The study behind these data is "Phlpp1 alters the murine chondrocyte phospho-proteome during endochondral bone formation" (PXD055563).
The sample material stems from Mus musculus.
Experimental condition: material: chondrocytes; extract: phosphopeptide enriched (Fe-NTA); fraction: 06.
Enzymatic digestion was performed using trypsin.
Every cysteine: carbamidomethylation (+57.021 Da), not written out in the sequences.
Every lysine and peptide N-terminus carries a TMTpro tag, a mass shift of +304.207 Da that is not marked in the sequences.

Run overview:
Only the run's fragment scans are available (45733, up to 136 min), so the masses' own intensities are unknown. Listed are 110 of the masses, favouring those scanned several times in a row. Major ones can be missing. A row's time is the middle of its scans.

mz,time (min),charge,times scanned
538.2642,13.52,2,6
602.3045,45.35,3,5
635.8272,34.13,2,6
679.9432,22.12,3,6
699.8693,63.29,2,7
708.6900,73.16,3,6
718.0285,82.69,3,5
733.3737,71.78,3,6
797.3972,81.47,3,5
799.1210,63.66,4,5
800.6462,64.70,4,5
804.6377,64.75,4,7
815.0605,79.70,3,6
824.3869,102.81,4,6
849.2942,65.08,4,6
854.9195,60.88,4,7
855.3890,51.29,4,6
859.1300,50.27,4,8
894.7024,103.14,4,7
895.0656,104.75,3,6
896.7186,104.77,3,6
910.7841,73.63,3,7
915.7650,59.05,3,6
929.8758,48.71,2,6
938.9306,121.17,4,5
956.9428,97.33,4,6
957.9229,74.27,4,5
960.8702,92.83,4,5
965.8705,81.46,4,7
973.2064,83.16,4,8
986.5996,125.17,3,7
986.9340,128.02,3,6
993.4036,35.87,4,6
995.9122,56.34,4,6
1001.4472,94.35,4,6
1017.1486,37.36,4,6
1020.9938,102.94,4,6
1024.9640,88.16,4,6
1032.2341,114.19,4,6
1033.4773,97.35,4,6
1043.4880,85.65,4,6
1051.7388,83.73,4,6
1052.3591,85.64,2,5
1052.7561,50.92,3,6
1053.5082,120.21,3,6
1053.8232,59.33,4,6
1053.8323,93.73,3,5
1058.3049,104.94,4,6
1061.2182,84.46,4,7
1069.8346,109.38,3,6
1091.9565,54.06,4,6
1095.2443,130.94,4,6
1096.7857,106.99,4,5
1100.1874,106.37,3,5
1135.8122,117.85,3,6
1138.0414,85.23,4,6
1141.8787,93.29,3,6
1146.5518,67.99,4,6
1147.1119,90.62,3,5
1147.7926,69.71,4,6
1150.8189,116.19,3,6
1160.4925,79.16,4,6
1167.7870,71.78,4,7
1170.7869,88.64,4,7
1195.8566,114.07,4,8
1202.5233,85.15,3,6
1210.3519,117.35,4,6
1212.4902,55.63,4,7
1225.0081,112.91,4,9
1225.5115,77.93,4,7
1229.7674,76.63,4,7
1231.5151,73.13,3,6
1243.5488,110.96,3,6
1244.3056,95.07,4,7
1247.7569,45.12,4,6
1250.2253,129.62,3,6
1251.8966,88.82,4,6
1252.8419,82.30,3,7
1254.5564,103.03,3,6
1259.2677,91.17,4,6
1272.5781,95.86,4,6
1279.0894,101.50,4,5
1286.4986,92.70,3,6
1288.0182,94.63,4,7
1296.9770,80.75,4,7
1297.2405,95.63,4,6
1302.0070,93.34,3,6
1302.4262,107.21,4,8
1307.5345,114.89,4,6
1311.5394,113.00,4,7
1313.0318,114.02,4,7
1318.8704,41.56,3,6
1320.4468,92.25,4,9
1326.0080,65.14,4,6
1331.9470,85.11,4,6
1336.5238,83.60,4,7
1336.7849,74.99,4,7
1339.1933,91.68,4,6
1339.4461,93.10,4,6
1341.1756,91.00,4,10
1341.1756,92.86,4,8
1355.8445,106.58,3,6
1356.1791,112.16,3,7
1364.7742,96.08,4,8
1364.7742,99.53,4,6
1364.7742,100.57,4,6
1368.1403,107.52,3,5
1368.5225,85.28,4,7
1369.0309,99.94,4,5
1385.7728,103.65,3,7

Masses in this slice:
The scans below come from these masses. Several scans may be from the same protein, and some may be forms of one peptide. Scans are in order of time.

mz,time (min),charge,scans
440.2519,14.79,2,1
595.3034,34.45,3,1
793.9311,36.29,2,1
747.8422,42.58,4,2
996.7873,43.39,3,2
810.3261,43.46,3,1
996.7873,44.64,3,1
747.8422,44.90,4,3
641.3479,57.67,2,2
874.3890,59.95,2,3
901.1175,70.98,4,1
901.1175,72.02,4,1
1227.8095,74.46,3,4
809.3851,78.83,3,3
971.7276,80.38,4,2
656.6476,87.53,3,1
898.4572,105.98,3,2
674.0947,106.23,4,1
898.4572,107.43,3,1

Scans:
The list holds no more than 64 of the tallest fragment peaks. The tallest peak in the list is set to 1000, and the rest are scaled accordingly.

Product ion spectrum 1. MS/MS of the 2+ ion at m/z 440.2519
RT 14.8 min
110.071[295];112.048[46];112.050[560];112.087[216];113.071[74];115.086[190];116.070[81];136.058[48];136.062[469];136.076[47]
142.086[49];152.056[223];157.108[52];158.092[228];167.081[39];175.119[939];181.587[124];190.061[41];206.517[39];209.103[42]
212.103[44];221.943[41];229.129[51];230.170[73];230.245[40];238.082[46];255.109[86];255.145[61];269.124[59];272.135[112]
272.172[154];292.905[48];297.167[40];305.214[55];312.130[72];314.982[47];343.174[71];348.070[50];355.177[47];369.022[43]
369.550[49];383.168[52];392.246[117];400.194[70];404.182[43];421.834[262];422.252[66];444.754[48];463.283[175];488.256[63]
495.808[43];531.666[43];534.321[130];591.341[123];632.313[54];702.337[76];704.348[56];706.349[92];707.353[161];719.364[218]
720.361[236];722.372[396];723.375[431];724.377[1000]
Peak identities: y1 at 175.119; y6 at 488.256; b1 at 392.246; b2 at 463.283; b3 at 534.321; b4 at 591.341; y1-H2O at 157.108; y1-NH3 at 158.092; y3-NH3 at 272.135; y5-NH3 at 400.194; imm. R-NH3 at 112.087; cleaved tag at 305.214
Possible sequences:
- SAAGGGR (confidence 95%)

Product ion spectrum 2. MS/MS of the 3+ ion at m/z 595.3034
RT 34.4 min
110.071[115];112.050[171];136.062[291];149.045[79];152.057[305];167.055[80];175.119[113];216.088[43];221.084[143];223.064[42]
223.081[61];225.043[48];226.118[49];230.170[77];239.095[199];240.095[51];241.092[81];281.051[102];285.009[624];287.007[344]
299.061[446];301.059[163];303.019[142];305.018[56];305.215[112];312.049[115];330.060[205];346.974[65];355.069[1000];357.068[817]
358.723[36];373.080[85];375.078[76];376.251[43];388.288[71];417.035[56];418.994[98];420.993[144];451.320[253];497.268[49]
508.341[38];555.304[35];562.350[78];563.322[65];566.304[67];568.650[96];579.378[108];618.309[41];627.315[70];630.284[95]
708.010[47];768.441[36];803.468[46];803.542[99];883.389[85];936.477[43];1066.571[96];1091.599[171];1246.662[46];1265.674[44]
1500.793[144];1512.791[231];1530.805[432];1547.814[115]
Peak identities: -
Possible sequences: no confident match

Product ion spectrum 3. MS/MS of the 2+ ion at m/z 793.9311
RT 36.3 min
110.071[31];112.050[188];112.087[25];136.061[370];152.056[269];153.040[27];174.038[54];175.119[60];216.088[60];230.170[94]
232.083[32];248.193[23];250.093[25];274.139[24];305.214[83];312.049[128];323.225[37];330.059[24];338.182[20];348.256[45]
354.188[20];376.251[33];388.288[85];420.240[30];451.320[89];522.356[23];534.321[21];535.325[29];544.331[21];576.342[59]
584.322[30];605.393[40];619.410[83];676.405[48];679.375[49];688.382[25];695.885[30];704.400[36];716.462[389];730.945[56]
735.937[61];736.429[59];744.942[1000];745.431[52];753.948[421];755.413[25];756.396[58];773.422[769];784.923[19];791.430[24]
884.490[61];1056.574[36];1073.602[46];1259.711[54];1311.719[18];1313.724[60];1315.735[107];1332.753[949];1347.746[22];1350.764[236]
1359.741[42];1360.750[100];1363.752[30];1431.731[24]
Peak identities: y1 at 451.320; y2 at 522.356; y3 at 619.410; y4 at 716.462; b1 at 420.240; b2 at 576.342; b3 at 704.400; y7-H3PO4++ at 535.325; b4-H3PO4 at 773.422; a3 at 676.405; parent-H3PO4++ at 744.942; parent-H2O++ at 784.923; imm. R-NH3 at 112.087; cleaved tag at 305.214
Possible sequences:
- DRQS[Phospho]PPAK (confidence 99%)

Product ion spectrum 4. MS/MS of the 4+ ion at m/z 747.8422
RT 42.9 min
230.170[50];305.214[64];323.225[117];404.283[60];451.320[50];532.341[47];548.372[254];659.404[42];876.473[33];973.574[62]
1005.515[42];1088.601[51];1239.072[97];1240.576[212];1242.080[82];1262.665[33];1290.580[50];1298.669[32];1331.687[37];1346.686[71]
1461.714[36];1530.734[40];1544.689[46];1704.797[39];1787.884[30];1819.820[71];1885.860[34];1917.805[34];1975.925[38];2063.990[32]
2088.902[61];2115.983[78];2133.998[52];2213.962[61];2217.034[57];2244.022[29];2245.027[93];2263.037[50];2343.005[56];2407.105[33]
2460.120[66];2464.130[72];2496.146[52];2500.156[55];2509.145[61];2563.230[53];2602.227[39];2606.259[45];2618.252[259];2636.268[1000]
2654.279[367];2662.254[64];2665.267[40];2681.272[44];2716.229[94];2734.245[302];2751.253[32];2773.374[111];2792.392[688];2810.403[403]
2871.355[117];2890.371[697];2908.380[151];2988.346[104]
Peak identities: y1 at 451.320; y2 at 548.372; b1 at 404.283; b2 at 532.341; b5 at 876.473; b6 at 1005.515; b8 at 1262.665; b10 at 1544.689; b13 at 1917.805; y3-H2O at 659.404; y6-H3PO4 at 973.574; y7-H3PO4 at 1088.601; y9-H3PO4 at 1346.686; y10-H3PO4 at 1461.714; y13-H3PO4 at 1885.860; b9-H3PO4 at 1331.687; b12-H3PO4 at 1704.797; b13-H3PO4 at 1819.820; b14-H3PO4 at 1975.925; b16-H3PO4 at 2213.962; b17-H3PO4 at 2343.005; parent at 2988.346; cleaved tag at 305.214
Possible sequences:
- VQSQEETRS[Phospho]DEEDRAS[Phospho]EPK (confidence 90%)
- VQSQEET[Phospho]RSDEEDRAS[Phospho]EPK (confidence 10%)
Localization is not certain.

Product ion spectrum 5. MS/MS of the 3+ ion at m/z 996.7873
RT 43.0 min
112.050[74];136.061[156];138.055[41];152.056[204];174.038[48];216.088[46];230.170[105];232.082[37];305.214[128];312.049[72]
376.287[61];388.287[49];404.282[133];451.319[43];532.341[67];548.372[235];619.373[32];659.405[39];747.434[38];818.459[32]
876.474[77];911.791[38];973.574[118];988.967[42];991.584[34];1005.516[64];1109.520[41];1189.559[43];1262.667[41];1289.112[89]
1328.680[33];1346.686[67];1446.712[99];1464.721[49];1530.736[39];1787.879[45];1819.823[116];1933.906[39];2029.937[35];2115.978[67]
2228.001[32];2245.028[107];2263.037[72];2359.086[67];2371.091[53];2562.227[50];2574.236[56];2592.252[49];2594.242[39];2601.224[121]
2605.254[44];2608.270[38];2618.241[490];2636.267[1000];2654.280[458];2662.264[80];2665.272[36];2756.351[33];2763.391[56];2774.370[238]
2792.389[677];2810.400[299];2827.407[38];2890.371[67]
The same neutral mass as scan 4, in a different charge state and at about the same time. Shared peaks include that scan's b1, b2, b5, b6, b8, y1 and y2.
Peak identities: y1 at 451.319; y2 at 548.372; b1 at 404.282; b2 at 532.341; b3 at 619.373; b4 at 747.434; b5 at 876.474; b6 at 1005.516; b8 at 1262.667; y3-H2O at 659.405; y6-H3PO4 at 973.574; y9-H3PO4 at 1346.686; b10-H3PO4 at 1446.712; b13-H3PO4 at 1819.823; a1 at 376.287; cleaved tag at 305.214
Possible sequences:
- VQSQEETRS[Phospho]DEEDRAS[Phospho]EPK (confidence 90%)
- VQSQEET[Phospho]RSDEEDRAS[Phospho]EPK (confidence 10%)
Localization is not certain.

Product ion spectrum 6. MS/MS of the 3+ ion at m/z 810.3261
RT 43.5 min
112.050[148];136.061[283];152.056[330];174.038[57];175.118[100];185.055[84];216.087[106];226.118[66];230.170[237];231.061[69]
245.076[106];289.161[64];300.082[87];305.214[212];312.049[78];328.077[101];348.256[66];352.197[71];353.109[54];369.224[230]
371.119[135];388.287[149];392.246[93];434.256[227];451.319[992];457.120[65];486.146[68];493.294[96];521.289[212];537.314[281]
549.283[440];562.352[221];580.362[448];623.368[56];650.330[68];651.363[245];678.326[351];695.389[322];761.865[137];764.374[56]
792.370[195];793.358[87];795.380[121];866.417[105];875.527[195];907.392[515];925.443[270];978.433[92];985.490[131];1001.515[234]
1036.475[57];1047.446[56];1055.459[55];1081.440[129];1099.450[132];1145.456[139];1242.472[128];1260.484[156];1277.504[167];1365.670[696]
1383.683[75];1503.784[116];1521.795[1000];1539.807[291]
Peak identities: y1 at 451.319; y2 at 580.362; y3 at 695.389; y5 at 925.443; b1 at 434.256; b2 at 549.283; b3 at 678.326; b4 at 792.370; b5 at 907.392; b6 at 978.433; y2-H2O at 562.352; y6-H2O at 1036.475; b7-H3PO4 at 1047.446; b9-H3PO4 at 1277.504; a2 at 521.289; a3 at 650.330; a4 at 764.374; cleaved tag at 305.214
Possible sequences:
- EDENDAS[Phospho]DDEDDDEK (confidence 99%)

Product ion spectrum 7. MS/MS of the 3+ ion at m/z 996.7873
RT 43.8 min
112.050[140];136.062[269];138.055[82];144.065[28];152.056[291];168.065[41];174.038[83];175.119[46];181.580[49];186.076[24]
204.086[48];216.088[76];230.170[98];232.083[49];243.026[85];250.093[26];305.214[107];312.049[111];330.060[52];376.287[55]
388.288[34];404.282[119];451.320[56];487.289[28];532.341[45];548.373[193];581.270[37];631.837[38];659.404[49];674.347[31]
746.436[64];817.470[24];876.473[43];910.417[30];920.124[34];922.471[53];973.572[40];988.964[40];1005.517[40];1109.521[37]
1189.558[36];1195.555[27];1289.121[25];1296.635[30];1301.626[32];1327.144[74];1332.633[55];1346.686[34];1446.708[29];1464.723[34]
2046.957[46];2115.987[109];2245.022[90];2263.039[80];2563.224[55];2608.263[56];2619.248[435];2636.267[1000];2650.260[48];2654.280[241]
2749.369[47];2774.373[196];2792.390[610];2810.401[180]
Same precursor as scan 5. The peaks in common include scan 5's b1, b2, b5, b6, y1 and y2.
Peak identities: y1 at 451.320; y2 at 548.373; b1 at 404.282; b2 at 532.341; b5 at 876.473; b6 at 1005.517; b8++ at 631.837; y3-H2O at 659.404; y4-H3PO4 at 746.436; y5-H3PO4 at 817.470; y6-H3PO4 at 973.572; y6-H3PO4++ at 487.289; y9-H3PO4 at 1346.686; b10-H3PO4 at 1446.708; b13-H3PO4++ at 910.417; b15-H3PO4 at 2046.957; a1 at 376.287; cleaved tag at 305.214
Possible sequences:
- VQSQEETRS[Phospho]DEEDRAS[Phospho]EPK (confidence 80%)
- VQSQEET[Phospho]RSDEEDRAS[Phospho]EPK (confidence 5%)
Localization is not certain.

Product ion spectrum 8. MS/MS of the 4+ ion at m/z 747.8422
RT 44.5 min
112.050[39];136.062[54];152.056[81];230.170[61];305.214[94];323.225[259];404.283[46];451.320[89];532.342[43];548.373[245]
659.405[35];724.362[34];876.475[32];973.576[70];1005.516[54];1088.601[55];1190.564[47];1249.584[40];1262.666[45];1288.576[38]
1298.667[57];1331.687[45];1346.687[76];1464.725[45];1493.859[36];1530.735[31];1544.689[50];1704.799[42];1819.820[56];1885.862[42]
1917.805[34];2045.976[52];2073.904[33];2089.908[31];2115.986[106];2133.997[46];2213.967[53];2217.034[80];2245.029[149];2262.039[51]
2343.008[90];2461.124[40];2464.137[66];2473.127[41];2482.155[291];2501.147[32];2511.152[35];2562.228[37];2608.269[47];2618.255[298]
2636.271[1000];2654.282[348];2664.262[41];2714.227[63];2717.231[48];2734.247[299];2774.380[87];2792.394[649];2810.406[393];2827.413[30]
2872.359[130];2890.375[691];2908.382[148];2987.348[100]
The same precursor as scan 4, but 2 min later. The peaks in common include scan 4's b2, b5, b6, b8, b10, b13, y1 and y2.
Peak identities: y1 at 451.320; y2 at 548.373; b1 at 404.283; b2 at 532.342; b5 at 876.475; b6 at 1005.516; b8 at 1262.666; b10 at 1544.689; b13 at 1917.805; b14 at 2073.904; y3-H2O at 659.405; y6-H3PO4 at 973.576; y7-H3PO4 at 1088.601; y9-H3PO4 at 1346.687; y13-H3PO4 at 1885.862; b9-H3PO4 at 1331.687; b12-H3PO4 at 1704.799; b13-H3PO4 at 1819.820; b16-H3PO4 at 2213.967; b17-H3PO4 at 2343.008; cleaved tag at 305.214
Possible sequences:
- VQSQEETRS[Phospho]DEEDRAS[Phospho]EPK (confidence 85%)
- VQSQEET[Phospho]RSDEEDRAS[Phospho]EPK (confidence 10%)
Localization is not certain.

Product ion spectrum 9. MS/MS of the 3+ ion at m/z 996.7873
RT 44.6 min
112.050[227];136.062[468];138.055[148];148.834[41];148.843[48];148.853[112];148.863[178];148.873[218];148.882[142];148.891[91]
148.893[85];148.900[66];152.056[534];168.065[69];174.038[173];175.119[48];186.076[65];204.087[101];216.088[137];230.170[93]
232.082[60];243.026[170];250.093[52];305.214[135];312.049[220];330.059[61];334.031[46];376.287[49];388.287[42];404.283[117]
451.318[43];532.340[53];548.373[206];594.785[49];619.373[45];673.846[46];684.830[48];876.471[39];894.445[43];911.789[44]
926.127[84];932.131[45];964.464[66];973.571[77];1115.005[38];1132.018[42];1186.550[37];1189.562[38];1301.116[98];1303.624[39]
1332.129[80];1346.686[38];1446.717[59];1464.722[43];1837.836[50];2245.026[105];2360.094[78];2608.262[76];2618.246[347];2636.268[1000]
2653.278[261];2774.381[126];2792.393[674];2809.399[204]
Peak identities: y1 at 451.318; y2 at 548.373; b1 at 404.283; b2 at 532.340; b3 at 619.373; b5 at 876.471; y6-H3PO4 at 973.571; y9-H3PO4 at 1346.686; y9-H3PO4++ at 673.846; b10-H3PO4 at 1446.717; a1 at 376.287; cleaved tag at 305.214
Possible sequences:
- VQSQEET[Phospho]RSDEEDRAS[Phospho]EPK (confidence 45%)
- VQSQEETRS[Phospho]DEEDRAS[Phospho]EPK (confidence 40%)
Localization is not certain.

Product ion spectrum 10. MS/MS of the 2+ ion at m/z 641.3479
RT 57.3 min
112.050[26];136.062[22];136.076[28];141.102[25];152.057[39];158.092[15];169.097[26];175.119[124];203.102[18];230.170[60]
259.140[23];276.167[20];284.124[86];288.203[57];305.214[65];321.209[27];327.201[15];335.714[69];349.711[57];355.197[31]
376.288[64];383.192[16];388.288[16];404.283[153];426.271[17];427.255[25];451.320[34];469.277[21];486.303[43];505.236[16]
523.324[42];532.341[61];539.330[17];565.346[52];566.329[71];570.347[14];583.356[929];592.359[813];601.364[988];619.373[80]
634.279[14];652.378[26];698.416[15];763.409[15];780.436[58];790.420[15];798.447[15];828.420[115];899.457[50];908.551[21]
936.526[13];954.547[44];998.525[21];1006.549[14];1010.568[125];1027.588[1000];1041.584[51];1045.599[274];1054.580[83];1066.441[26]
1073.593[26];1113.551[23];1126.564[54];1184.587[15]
Peak identities: y1 at 175.119; y2 at 276.167; y4 at 486.303; y5 at 583.356; b1 at 404.283; b2 at 532.341; y1-NH3 at 158.092; y2-NH3 at 259.140; y4-NH3 at 469.277; y5-H2O at 565.346; y5-NH3 at 566.329; y6-H3PO4 at 652.378; y7-H3PO4 at 780.436; b3-H3PO4 at 601.364; b4-H3PO4 at 698.416; b6-H3PO4 at 908.551; a1 at 376.288; parent-H3PO4++ at 592.359; cleaved tag at 305.214
Possible sequences:
- VQS[Phospho]PPLTR (confidence 99%)

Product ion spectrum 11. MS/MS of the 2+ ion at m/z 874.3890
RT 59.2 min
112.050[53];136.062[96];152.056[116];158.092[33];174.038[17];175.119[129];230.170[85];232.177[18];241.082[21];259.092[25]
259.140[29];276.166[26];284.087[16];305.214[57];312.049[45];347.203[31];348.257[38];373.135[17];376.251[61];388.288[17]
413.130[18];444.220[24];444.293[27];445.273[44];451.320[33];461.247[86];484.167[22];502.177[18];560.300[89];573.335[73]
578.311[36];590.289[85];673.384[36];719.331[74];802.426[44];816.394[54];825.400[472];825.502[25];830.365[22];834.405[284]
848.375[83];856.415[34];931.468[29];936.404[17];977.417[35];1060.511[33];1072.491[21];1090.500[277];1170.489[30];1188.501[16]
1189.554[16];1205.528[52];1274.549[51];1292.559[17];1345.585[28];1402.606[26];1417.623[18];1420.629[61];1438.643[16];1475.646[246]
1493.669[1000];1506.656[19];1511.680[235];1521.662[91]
Peak identities: y1 at 175.119; y2 at 276.166; y3 at 347.203; y4 at 461.247; y5 at 590.289; y6 at 719.331; y7 at 848.375; y8 at 977.417; y9 at 1090.500; y10 at 1205.528; b1 at 376.251; y1-NH3 at 158.092; y2-NH3 at 259.140; y4-NH3 at 444.220; y7-H2O at 830.365; y9-H2O at 1072.491; y10-NH3 at 1188.501; y11-H3PO4 at 1274.549; b2-H3PO4 at 445.273; b3-H3PO4 at 560.300; b4-H3PO4 at 673.384; b5-H3PO4 at 802.426; b6-H3PO4 at 931.468; b7-H3PO4 at 1060.511; b8-H3PO4 at 1189.554; a1 at 348.257; parent-H3PO4++ at 825.400; internal EEN at 373.135; internal EEEN at 502.177; cleaved tag at 305.214
Possible sequences:
- AS[Phospho]DLEEEENATR (confidence 99%)

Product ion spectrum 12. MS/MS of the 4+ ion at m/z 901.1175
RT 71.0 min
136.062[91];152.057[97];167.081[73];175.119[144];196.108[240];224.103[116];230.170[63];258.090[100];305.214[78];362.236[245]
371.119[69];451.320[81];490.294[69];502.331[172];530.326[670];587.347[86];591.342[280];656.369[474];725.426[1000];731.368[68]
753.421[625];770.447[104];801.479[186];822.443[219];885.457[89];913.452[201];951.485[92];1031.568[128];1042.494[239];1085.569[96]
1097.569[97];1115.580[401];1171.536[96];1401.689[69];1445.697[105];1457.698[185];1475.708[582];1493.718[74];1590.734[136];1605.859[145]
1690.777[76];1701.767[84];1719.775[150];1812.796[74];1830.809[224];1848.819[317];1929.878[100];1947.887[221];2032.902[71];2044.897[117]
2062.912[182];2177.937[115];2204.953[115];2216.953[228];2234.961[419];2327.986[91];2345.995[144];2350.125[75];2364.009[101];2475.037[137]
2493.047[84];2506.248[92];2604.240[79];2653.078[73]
Peak identities: y1 at 175.119; b1 at 362.236; b3 at 530.326; b4 at 587.347; y7-H3PO4 at 731.368; y10-H3PO4 at 1115.580; y14-H3PO4 at 1475.708; y15-H3PO4 at 1590.734; y16-H3PO4 at 1719.775; y17-H3PO4 at 1848.819; y18-H3PO4 at 1947.887; y19-H3PO4 at 2062.912; y20-H3PO4 at 2177.937; y21-H3PO4 at 2234.961; y22-H3PO4 at 2364.009; y23-H3PO4 at 2493.047; y24-H3PO4 at 2653.078; b5-H3PO4 at 656.369; b6-H3PO4 at 753.421; b7-H3PO4 at 913.452; b8-H3PO4 at 1042.494; b9-H3PO4 at 1171.536; a3 at 502.331; internal PC at 258.090; cleaved tag at 305.214
Possible sequences:
- GPAGS[Phospho]PCEEGDDVEEDGTSDLRDEAS[Phospho]SVTR (confidence 40%)
- GPAGS[Phospho]PCEEGDDVEEDGTSDLRDEASS[Phospho]VTR (confidence 35%)
- GPAGS[Phospho]PCEEGDDVEEDGTSDLRDEASSVT[Phospho]R (confidence 20%)
Localization is not certain.

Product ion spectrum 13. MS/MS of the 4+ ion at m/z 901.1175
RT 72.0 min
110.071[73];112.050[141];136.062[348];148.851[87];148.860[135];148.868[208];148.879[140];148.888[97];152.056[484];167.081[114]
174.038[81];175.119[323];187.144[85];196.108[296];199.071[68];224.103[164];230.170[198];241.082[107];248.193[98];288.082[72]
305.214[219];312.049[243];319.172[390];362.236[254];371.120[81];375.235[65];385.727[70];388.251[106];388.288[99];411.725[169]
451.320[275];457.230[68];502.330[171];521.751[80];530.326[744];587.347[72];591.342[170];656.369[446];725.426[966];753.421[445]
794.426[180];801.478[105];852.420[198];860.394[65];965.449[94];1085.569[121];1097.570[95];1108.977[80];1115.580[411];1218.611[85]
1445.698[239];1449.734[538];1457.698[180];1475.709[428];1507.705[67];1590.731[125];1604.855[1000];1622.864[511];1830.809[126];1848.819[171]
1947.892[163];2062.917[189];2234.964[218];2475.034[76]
Peak identities: y1 at 175.119; y3 at 375.235; b1 at 362.236; b3 at 530.326; b4 at 587.347; y10-H3PO4 at 1115.580; y14-H3PO4 at 1475.709; y15-H3PO4 at 1590.731; y16-H3PO4++ at 860.394; y17-H3PO4 at 1848.819; y18-H3PO4 at 1947.892; y19-H3PO4 at 2062.917; y21-H3PO4 at 2234.964; b5-H3PO4 at 656.369; b6-H3PO4 at 753.421; a3 at 502.330; internal GDD at 288.082; cleaved tag at 305.214
Possible sequences:
- GPAGS[Phospho]PCEEGDDVEEDGTSDLRDEAS[Phospho]SVTR (confidence 50%)
- GPAGS[Phospho]PCEEGDDVEEDGTSDLRDEASS[Phospho]VTR (confidence 45%)
Localization is not certain.

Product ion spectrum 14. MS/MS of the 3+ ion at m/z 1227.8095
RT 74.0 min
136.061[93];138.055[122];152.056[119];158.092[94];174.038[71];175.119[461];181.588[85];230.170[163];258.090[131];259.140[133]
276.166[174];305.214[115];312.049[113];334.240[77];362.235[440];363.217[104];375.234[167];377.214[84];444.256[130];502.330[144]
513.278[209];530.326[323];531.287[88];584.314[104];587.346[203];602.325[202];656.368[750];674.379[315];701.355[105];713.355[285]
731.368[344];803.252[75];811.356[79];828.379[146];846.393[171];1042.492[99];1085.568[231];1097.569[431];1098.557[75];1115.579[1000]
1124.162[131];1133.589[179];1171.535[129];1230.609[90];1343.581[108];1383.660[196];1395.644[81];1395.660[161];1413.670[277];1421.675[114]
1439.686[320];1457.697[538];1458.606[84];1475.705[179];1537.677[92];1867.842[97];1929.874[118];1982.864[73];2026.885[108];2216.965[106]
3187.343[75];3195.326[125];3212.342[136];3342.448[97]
Peak identities: y1 at 175.119; y2 at 276.166; y3 at 375.234; b1 at 362.235; b3 at 530.326; b4 at 587.346; y1-NH3 at 158.092; y2-NH3 at 259.140; y4-H3PO4 at 444.256; y5-H3PO4 at 531.287; y6-H3PO4 at 602.325; y7-H3PO4 at 731.368; y8-H3PO4 at 846.393; y10-H3PO4 at 1115.579; y11-H3PO4 at 1230.609; b5-H3PO4 at 656.368; b8-H3PO4 at 1042.492; b9-H3PO4 at 1171.535; b11-H3PO4 at 1343.581; b12-H3PO4 at 1458.606; a1 at 334.240; a3 at 502.330; internal PC at 258.090; cleaved tag at 305.214
Possible sequences:
- GPAGS[Phospho]PCEEGDDVEEDGTS[Phospho]DLRDEASS[Phospho]VTR (confidence 65%)
- GPAGS[Phospho]PCEEGDDVEEDGT[Phospho]SDLRDEASS[Phospho]VTR (confidence 25%)
Localization is not certain.

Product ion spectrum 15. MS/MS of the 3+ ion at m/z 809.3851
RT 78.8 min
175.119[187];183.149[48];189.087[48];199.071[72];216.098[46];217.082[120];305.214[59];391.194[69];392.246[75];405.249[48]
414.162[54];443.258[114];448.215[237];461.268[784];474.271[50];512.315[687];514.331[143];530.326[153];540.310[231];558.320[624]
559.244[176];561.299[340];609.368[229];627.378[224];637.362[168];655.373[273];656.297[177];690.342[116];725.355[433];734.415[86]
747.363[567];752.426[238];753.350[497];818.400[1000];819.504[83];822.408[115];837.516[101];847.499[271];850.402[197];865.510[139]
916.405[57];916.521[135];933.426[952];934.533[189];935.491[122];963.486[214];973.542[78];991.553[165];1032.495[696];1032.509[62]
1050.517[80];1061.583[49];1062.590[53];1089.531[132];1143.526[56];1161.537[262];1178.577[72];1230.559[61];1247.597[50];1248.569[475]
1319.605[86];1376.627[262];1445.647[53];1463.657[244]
Peak identities: y1 at 175.119; y3 at 391.194; y4 at 448.215; y5 at 561.299; y6 at 690.342; y7 at 747.363; y8 at 818.400; y9 at 933.426; y10 at 1032.495; y11 at 1161.537; y12 at 1248.569; y13 at 1319.605; y14 at 1376.627; y15 at 1463.657; b1 at 392.246; b2 at 559.244; b3 at 656.297; b4 at 753.350; b5 at 850.402; b6 at 963.486; b7 at 1050.517; b9 at 1178.577; y4-NH3++ at 216.098; y9-NH3 at 916.405; y11-H2O at 1143.526; y12-H2O at 1230.559; y15-H2O at 1445.647; b2-H3PO4 at 461.268; b3-H3PO4 at 558.320; b4-H3PO4 at 655.373; b5-H3PO4 at 752.426; b6-H3PO4 at 865.510; b7-H2O at 1032.509; b8-H2O at 1089.531; b10-H2O at 1247.597; a4 at 725.355; a5 at 822.408; a6 at 935.491; internal SE-CO at 189.087; internal SE-H2O at 199.071; internal SE at 217.082; internal PPPL at 405.249; cleaved tag at 305.214
Possible sequences:
- SS[Phospho]PPPLSGASEVDAGELGSER (confidence 99%)

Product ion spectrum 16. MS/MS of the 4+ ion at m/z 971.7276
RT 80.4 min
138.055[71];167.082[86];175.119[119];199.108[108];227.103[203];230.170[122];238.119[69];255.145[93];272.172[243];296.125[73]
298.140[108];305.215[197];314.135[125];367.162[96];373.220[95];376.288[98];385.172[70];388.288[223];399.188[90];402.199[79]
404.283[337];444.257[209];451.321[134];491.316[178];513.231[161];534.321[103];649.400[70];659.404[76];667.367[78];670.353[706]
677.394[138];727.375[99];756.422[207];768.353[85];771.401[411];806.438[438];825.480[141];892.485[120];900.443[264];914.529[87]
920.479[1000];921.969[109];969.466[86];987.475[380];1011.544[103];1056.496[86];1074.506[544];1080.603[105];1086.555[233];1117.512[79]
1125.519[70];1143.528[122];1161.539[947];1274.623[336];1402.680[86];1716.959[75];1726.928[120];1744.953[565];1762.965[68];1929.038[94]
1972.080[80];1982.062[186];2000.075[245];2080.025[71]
Peak identities: y1 at 175.119; y2 at 272.172; y3 at 373.220; y4 at 444.257; y6 at 670.353; y7 at 771.401; y8 at 900.443; y9 at 987.475; y10 at 1074.506; y11 at 1161.539; y12 at 1274.623; y13 at 1402.680; b1 at 404.283; b2 at 491.316; b3 at 677.394; b4 at 806.438; b5 at 920.479; b10++ at 921.969; y2-NH3 at 255.145; y9-H2O at 969.466; y10-H2O at 1056.496; y11-H2O at 1143.528; b7-H3PO4 at 1086.555; b10-H3PO4 at 1744.953; b12-H3PO4 at 1929.038; b13-H3PO4 at 2000.075; b13-H2O at 2080.025; a1 at 376.288; a3 at 649.400; a5 at 892.485; internal TP at 199.108; internal PE at 227.103; internal PES-H2O at 296.125; internal APE at 298.140; internal PES at 314.135; internal SAPE at 385.172; internal TPEA at 399.188; internal PESAQ at 513.231; internal PEK at 659.404; internal PEKPSA at 914.529; cleaved tag at 305.215
Possible sequences:
- VSWENPS[Phospho]PEKPSAPESAQLSSSETPEATPR (confidence 95%)

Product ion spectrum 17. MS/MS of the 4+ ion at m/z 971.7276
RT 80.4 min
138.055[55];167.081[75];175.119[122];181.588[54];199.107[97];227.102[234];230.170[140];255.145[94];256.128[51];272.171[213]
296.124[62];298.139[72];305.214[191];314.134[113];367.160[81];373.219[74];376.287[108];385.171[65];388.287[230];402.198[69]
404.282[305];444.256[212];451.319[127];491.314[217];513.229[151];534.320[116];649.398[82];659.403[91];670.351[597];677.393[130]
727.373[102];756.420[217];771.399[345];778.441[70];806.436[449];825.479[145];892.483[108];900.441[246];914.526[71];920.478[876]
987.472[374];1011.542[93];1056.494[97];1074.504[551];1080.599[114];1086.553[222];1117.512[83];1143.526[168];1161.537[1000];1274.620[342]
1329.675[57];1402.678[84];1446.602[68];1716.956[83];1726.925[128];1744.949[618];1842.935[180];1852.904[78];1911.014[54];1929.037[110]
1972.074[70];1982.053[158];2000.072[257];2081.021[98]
Same precursor as scan 16 and at about the same time. Shared peaks include that scan's y6, y7, y8, y9, y10, y11, y12 and y13.
Peak identities: y1 at 175.119; y2 at 272.171; y3 at 373.219; y4 at 444.256; y6 at 670.351; y7 at 771.399; y8 at 900.441; y9 at 987.472; y10 at 1074.504; y11 at 1161.537; y12 at 1274.620; y13 at 1402.678; b1 at 404.282; b2 at 491.314; b3 at 677.393; b4 at 806.436; b5 at 920.478; b10 at 1842.935; y2-NH3 at 255.145; y10-H2O at 1056.494; y11-H2O at 1143.526; b7-H3PO4 at 1086.553; b10-H3PO4 at 1744.949; b12-H3PO4 at 1929.037; b13-H3PO4 at 2000.072; b13-NH3 at 2081.021; a1 at 376.287; a3 at 649.398; a4 at 778.441; a5 at 892.483; internal TP at 199.107; internal PE at 227.102; internal PSA at 256.128; internal PES-H2O at 296.124; internal APE at 298.139; internal PES at 314.134; internal SAPE at 385.171; internal PESAQ at 513.229; internal PEK at 659.403; internal PEKPSA at 914.526; cleaved tag at 305.214
Possible sequences:
- VSWENPS[Phospho]PEKPSAPESAQLSSSETPEATPR (confidence 98%)

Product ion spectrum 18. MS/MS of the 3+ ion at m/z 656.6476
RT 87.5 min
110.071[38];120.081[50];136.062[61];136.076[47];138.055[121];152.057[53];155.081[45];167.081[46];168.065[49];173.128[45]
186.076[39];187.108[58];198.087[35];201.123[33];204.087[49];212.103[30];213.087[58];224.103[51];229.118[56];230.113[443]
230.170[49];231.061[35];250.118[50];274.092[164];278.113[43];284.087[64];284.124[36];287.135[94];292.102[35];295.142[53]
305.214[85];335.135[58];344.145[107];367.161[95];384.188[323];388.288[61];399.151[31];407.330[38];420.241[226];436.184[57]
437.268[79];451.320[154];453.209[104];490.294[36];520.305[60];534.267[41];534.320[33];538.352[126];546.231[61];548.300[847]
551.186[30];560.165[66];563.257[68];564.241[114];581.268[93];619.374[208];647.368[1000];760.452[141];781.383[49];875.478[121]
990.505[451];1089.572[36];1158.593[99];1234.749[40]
Peak identities: y2 at 230.113; y3 at 287.135; y4 at 384.188; y5 at 551.186; b1 at 420.241; b2 at 548.300; b3 at 647.368; b4 at 760.452; b5 at 875.478; b6 at 990.505; b7 at 1089.572; y2-H2O at 212.103; y2-NH3 at 213.087; y4-NH3 at 367.161; y5-H3PO4 at 453.209; y6-H3PO4 at 581.268; y8-H3PO4 at 781.383; b8-H2O at 1158.593; a2 at 520.305; a3 at 619.374; internal PG at 155.081; internal SI-CO at 173.128; internal VS at 187.108; internal SI at 201.123; internal LD at 229.118; internal DD at 231.061; internal LDD at 344.145; cleaved tag at 305.214
Possible sequences:
- DQVLDDVSIQS[Phospho]PGPN (confidence 98%)

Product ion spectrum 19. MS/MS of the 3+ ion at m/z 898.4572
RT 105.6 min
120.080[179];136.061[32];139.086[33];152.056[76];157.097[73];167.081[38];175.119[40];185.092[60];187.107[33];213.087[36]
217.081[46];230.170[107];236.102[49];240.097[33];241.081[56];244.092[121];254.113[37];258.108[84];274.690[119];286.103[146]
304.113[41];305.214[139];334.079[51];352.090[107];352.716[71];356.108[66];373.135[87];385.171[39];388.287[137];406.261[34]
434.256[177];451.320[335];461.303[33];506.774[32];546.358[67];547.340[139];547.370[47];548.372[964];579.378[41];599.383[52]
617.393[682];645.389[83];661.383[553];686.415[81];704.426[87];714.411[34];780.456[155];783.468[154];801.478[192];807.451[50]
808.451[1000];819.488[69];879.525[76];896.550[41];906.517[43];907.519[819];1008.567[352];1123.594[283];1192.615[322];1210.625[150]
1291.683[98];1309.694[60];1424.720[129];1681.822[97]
Peak identities: y1 at 451.320; y2 at 548.372; y2++ at 274.690; y6++ at 506.774; b1 at 434.256; b2 at 547.340; b3 at 661.383; b4 at 808.451; b5 at 907.519; b6 at 1008.567; b7 at 1123.594; b8 at 1210.625; b9 at 1309.694; b10 at 1424.720; b12 at 1681.822; y3-H3PO4 at 617.393; y4-H3PO4 at 704.426; y4-H3PO4++ at 352.716; y5-H3PO4 at 801.478; b8-H2O at 1192.615; b9-H2O at 1291.683; a1 at 406.261; a4 at 780.456; a5 at 879.525; internal PS-CO at 157.097; internal PS-H2O at 167.081; internal PS at 185.092; internal SV at 187.107; internal TD at 217.081; internal QE-H2O at 240.097; internal DQ at 244.092; internal QE at 258.108; internal TDS-H2O at 286.103; internal TDS at 304.113; internal PSS[Phospho]-H2O at 334.079; internal PSS[Phospho] at 352.090; internal DQE at 373.135; imm. F at 120.080; cleaved tag at 305.214
Possible sequences:
- ELNFVTDSVDQELPSS[Phospho]PK (confidence 95%)

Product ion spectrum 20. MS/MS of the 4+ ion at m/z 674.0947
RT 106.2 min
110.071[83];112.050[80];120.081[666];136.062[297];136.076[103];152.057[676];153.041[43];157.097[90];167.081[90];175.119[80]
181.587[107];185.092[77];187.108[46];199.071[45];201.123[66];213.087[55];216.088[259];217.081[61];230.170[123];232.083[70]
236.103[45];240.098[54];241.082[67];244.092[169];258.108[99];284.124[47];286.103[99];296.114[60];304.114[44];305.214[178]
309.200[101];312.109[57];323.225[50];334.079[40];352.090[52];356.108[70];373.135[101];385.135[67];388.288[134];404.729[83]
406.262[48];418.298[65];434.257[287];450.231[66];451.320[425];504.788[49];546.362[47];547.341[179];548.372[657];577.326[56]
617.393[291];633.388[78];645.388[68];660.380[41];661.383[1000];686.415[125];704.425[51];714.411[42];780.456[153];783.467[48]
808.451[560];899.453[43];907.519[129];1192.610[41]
Same neutral mass as scan 19, at another charge. Shared peaks include scan 19's b1, b2, b3, b4, b5, y1 and y2.
Peak identities: y1 at 451.320; y2 at 548.372; y5 at 899.453; y5++ at 450.231; b1 at 434.257; b2 at 547.341; b3 at 661.383; b4 at 808.451; b5 at 907.519; y3-H3PO4 at 617.393; y3-H3PO4++ at 309.200; y4-H3PO4 at 704.425; b8-H2O at 1192.610; a1 at 406.262; a3 at 633.388; a4 at 780.456; internal PS-CO at 157.097; internal PS-H2O at 167.081; internal PS at 185.092; internal SV at 187.108; internal TD-H2O at 199.071; internal VT at 201.123; internal TD at 217.081; internal QE-H2O at 240.098; internal DQ at 244.092; internal QE at 258.108; internal TDS-H2O at 286.103; internal TDS at 304.114; internal PSS[Phospho]-H2O at 334.079; internal PSS[Phospho] at 352.090; internal DQE at 373.135; imm. F at 120.081; cleaved tag at 305.214
Possible sequences:
- ELNFVTDSVDQELPSS[Phospho]PK (confidence 98%)

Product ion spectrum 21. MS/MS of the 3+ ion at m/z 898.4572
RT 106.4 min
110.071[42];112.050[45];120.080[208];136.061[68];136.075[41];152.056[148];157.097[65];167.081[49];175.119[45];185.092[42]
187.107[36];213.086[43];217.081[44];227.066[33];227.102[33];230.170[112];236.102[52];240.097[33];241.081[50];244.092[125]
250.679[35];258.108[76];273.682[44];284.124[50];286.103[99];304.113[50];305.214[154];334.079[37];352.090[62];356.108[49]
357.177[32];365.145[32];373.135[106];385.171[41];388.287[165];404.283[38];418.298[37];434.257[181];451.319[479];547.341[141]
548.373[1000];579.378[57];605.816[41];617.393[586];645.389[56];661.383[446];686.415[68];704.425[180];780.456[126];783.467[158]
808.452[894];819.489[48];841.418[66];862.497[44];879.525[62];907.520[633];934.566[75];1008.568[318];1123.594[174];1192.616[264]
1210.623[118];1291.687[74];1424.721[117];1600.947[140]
Same precursor as scan 19. Shared peaks include that scan's b4, b5, b6, b7, b8, b10, y1 and y2.
Peak identities: y1 at 451.319; y2 at 548.373; b1 at 434.257; b2 at 547.341; b3 at 661.383; b4 at 808.452; b5 at 907.520; b6 at 1008.568; b7 at 1123.594; b8 at 1210.623; b10 at 1424.721; y3-H3PO4 at 617.393; y4-H3PO4 at 704.425; b8-H2O at 1192.616; b9-H2O at 1291.687; a4 at 780.456; a5 at 879.525; internal PS-CO at 157.097; internal PS-H2O at 167.081; internal PS at 185.092; internal SV at 187.107; internal TD at 217.081; internal QE-H2O at 240.097; internal DQ at 244.092; internal QE at 258.108; internal TDS-H2O at 286.103; internal TDS at 304.113; internal PSS[Phospho]-H2O at 334.079; internal PSS[Phospho] at 352.090; internal DQE at 373.135; imm. F at 120.080; cleaved tag at 305.214
Possible sequences:
- ELNFVTDSVDQELPSS[Phospho]PK (confidence 95%)

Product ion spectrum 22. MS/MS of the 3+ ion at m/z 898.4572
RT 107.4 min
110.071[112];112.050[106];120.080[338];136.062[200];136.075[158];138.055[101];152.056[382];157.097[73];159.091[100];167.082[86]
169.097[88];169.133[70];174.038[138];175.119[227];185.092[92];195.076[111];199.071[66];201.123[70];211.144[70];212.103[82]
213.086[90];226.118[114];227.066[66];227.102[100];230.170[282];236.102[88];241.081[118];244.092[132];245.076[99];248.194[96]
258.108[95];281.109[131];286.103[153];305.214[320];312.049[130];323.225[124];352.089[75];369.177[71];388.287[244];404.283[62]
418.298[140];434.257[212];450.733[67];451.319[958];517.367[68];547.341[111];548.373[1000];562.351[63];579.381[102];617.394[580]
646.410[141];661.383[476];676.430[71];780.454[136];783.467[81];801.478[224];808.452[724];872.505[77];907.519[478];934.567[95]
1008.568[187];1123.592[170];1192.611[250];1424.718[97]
Same precursor as scan 19, but 2 min later. The peaks in common include scan 19's b3, b4, b5, b6, b7, b10, y1 and y2.
Peak identities: y1 at 451.319; y2 at 548.373; b1 at 434.257; b2 at 547.341; b3 at 661.383; b4 at 808.452; b5 at 907.519; b6 at 1008.568; b7 at 1123.592; b10 at 1424.718; y3-H3PO4 at 617.394; y5-H3PO4 at 801.478; b8-H2O at 1192.611; a4 at 780.454; internal PS-CO at 157.097; internal PS-H2O at 167.082; internal PS at 185.092; internal VT at 201.123; internal LP at 211.144; internal DQ at 244.092; internal QE at 258.108; internal PSS[Phospho] at 352.089; imm. F at 120.080; cleaved tag at 305.214
Possible sequences:
- ELNFVTDSVDQELPSS[Phospho]PK (confidence 95%)

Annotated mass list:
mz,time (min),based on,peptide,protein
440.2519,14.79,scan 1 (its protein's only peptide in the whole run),SAAGGGR,Uncharacterized protein (Q8BLW8) (rests on one peptide)
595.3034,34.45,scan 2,no label,-
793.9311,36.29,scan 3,DRQS[Phospho]PPAK,Zc3h18
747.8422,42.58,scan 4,VQSQEETRS[Phospho]DEEDRAS[Phospho]EPK (site uncertain),Zc3h18
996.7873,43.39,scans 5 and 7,VQSQEETRS[Phospho]DEEDRAS[Phospho]EPK (site uncertain),Zc3h18
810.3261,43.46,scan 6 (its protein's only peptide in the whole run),EDENDAS[Phospho]DDEDDDEK,Paxbp1 (rests on one peptide)
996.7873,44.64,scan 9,VQSQEET[Phospho]RSDEEDRAS[Phospho]EPK (site uncertain),Zc3h18
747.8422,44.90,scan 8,VQSQEETRS[Phospho]DEEDRAS[Phospho]EPK (site uncertain),Zc3h18
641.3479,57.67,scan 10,VQS[Phospho]PPLTR,Bptf
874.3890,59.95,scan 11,AS[Phospho]DLEEEENATR,Zc3h18
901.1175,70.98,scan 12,GPAGS[Phospho]PCEEGDDVEEDGTSDLRDEAS[Phospho]SVTR (site uncertain),Zc3h18
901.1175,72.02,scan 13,GPAGS[Phospho]PCEEGDDVEEDGTSDLRDEAS[Phospho]SVTR (site uncertain),Zc3h18
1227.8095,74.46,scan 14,GPAGS[Phospho]PCEEGDDVEEDGTS[Phospho]DLRDEASS[Phospho]VTR (site uncertain),Zc3h18
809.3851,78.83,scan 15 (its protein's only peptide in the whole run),SS[Phospho]PPPLSGASEVDAGELGSER,Dpy19l1 (rests on one peptide)
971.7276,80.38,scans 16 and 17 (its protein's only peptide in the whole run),VSWENPS[Phospho]PEKPSAPESAQLSSSETPEATPR,Plekho2 (rests on one peptide)
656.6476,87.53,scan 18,DQVLDDVSIQS[Phospho]PGPN,Bptf
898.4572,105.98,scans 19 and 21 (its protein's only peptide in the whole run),ELNFVTDSVDQELPSS[Phospho]PK,Cep76 (rests on one peptide)
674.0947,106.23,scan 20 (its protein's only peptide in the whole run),ELNFVTDSVDQELPSS[Phospho]PK,Cep76 (rests on one peptide)
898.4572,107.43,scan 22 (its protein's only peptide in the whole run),ELNFVTDSVDQELPSS[Phospho]PK,Cep76 (rests on one peptide)

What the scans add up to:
- Scans 3, 4, 5, 7, 8, 9, 11, 12, 13 and 14: 4 peptides of Zinc finger CCCH domain-containing protein 18 (Zc3h18, Q0P678). These scans cover residues 44-74, 88-117 and 835-842 of its 948 residues.
- Scans 10 and 18: 2 peptides of Bromodomain PHD finger transcription factor (Bptf, A2A654). These scans cover residues 1292-1306 and 2466-2473 of its 3036 residues.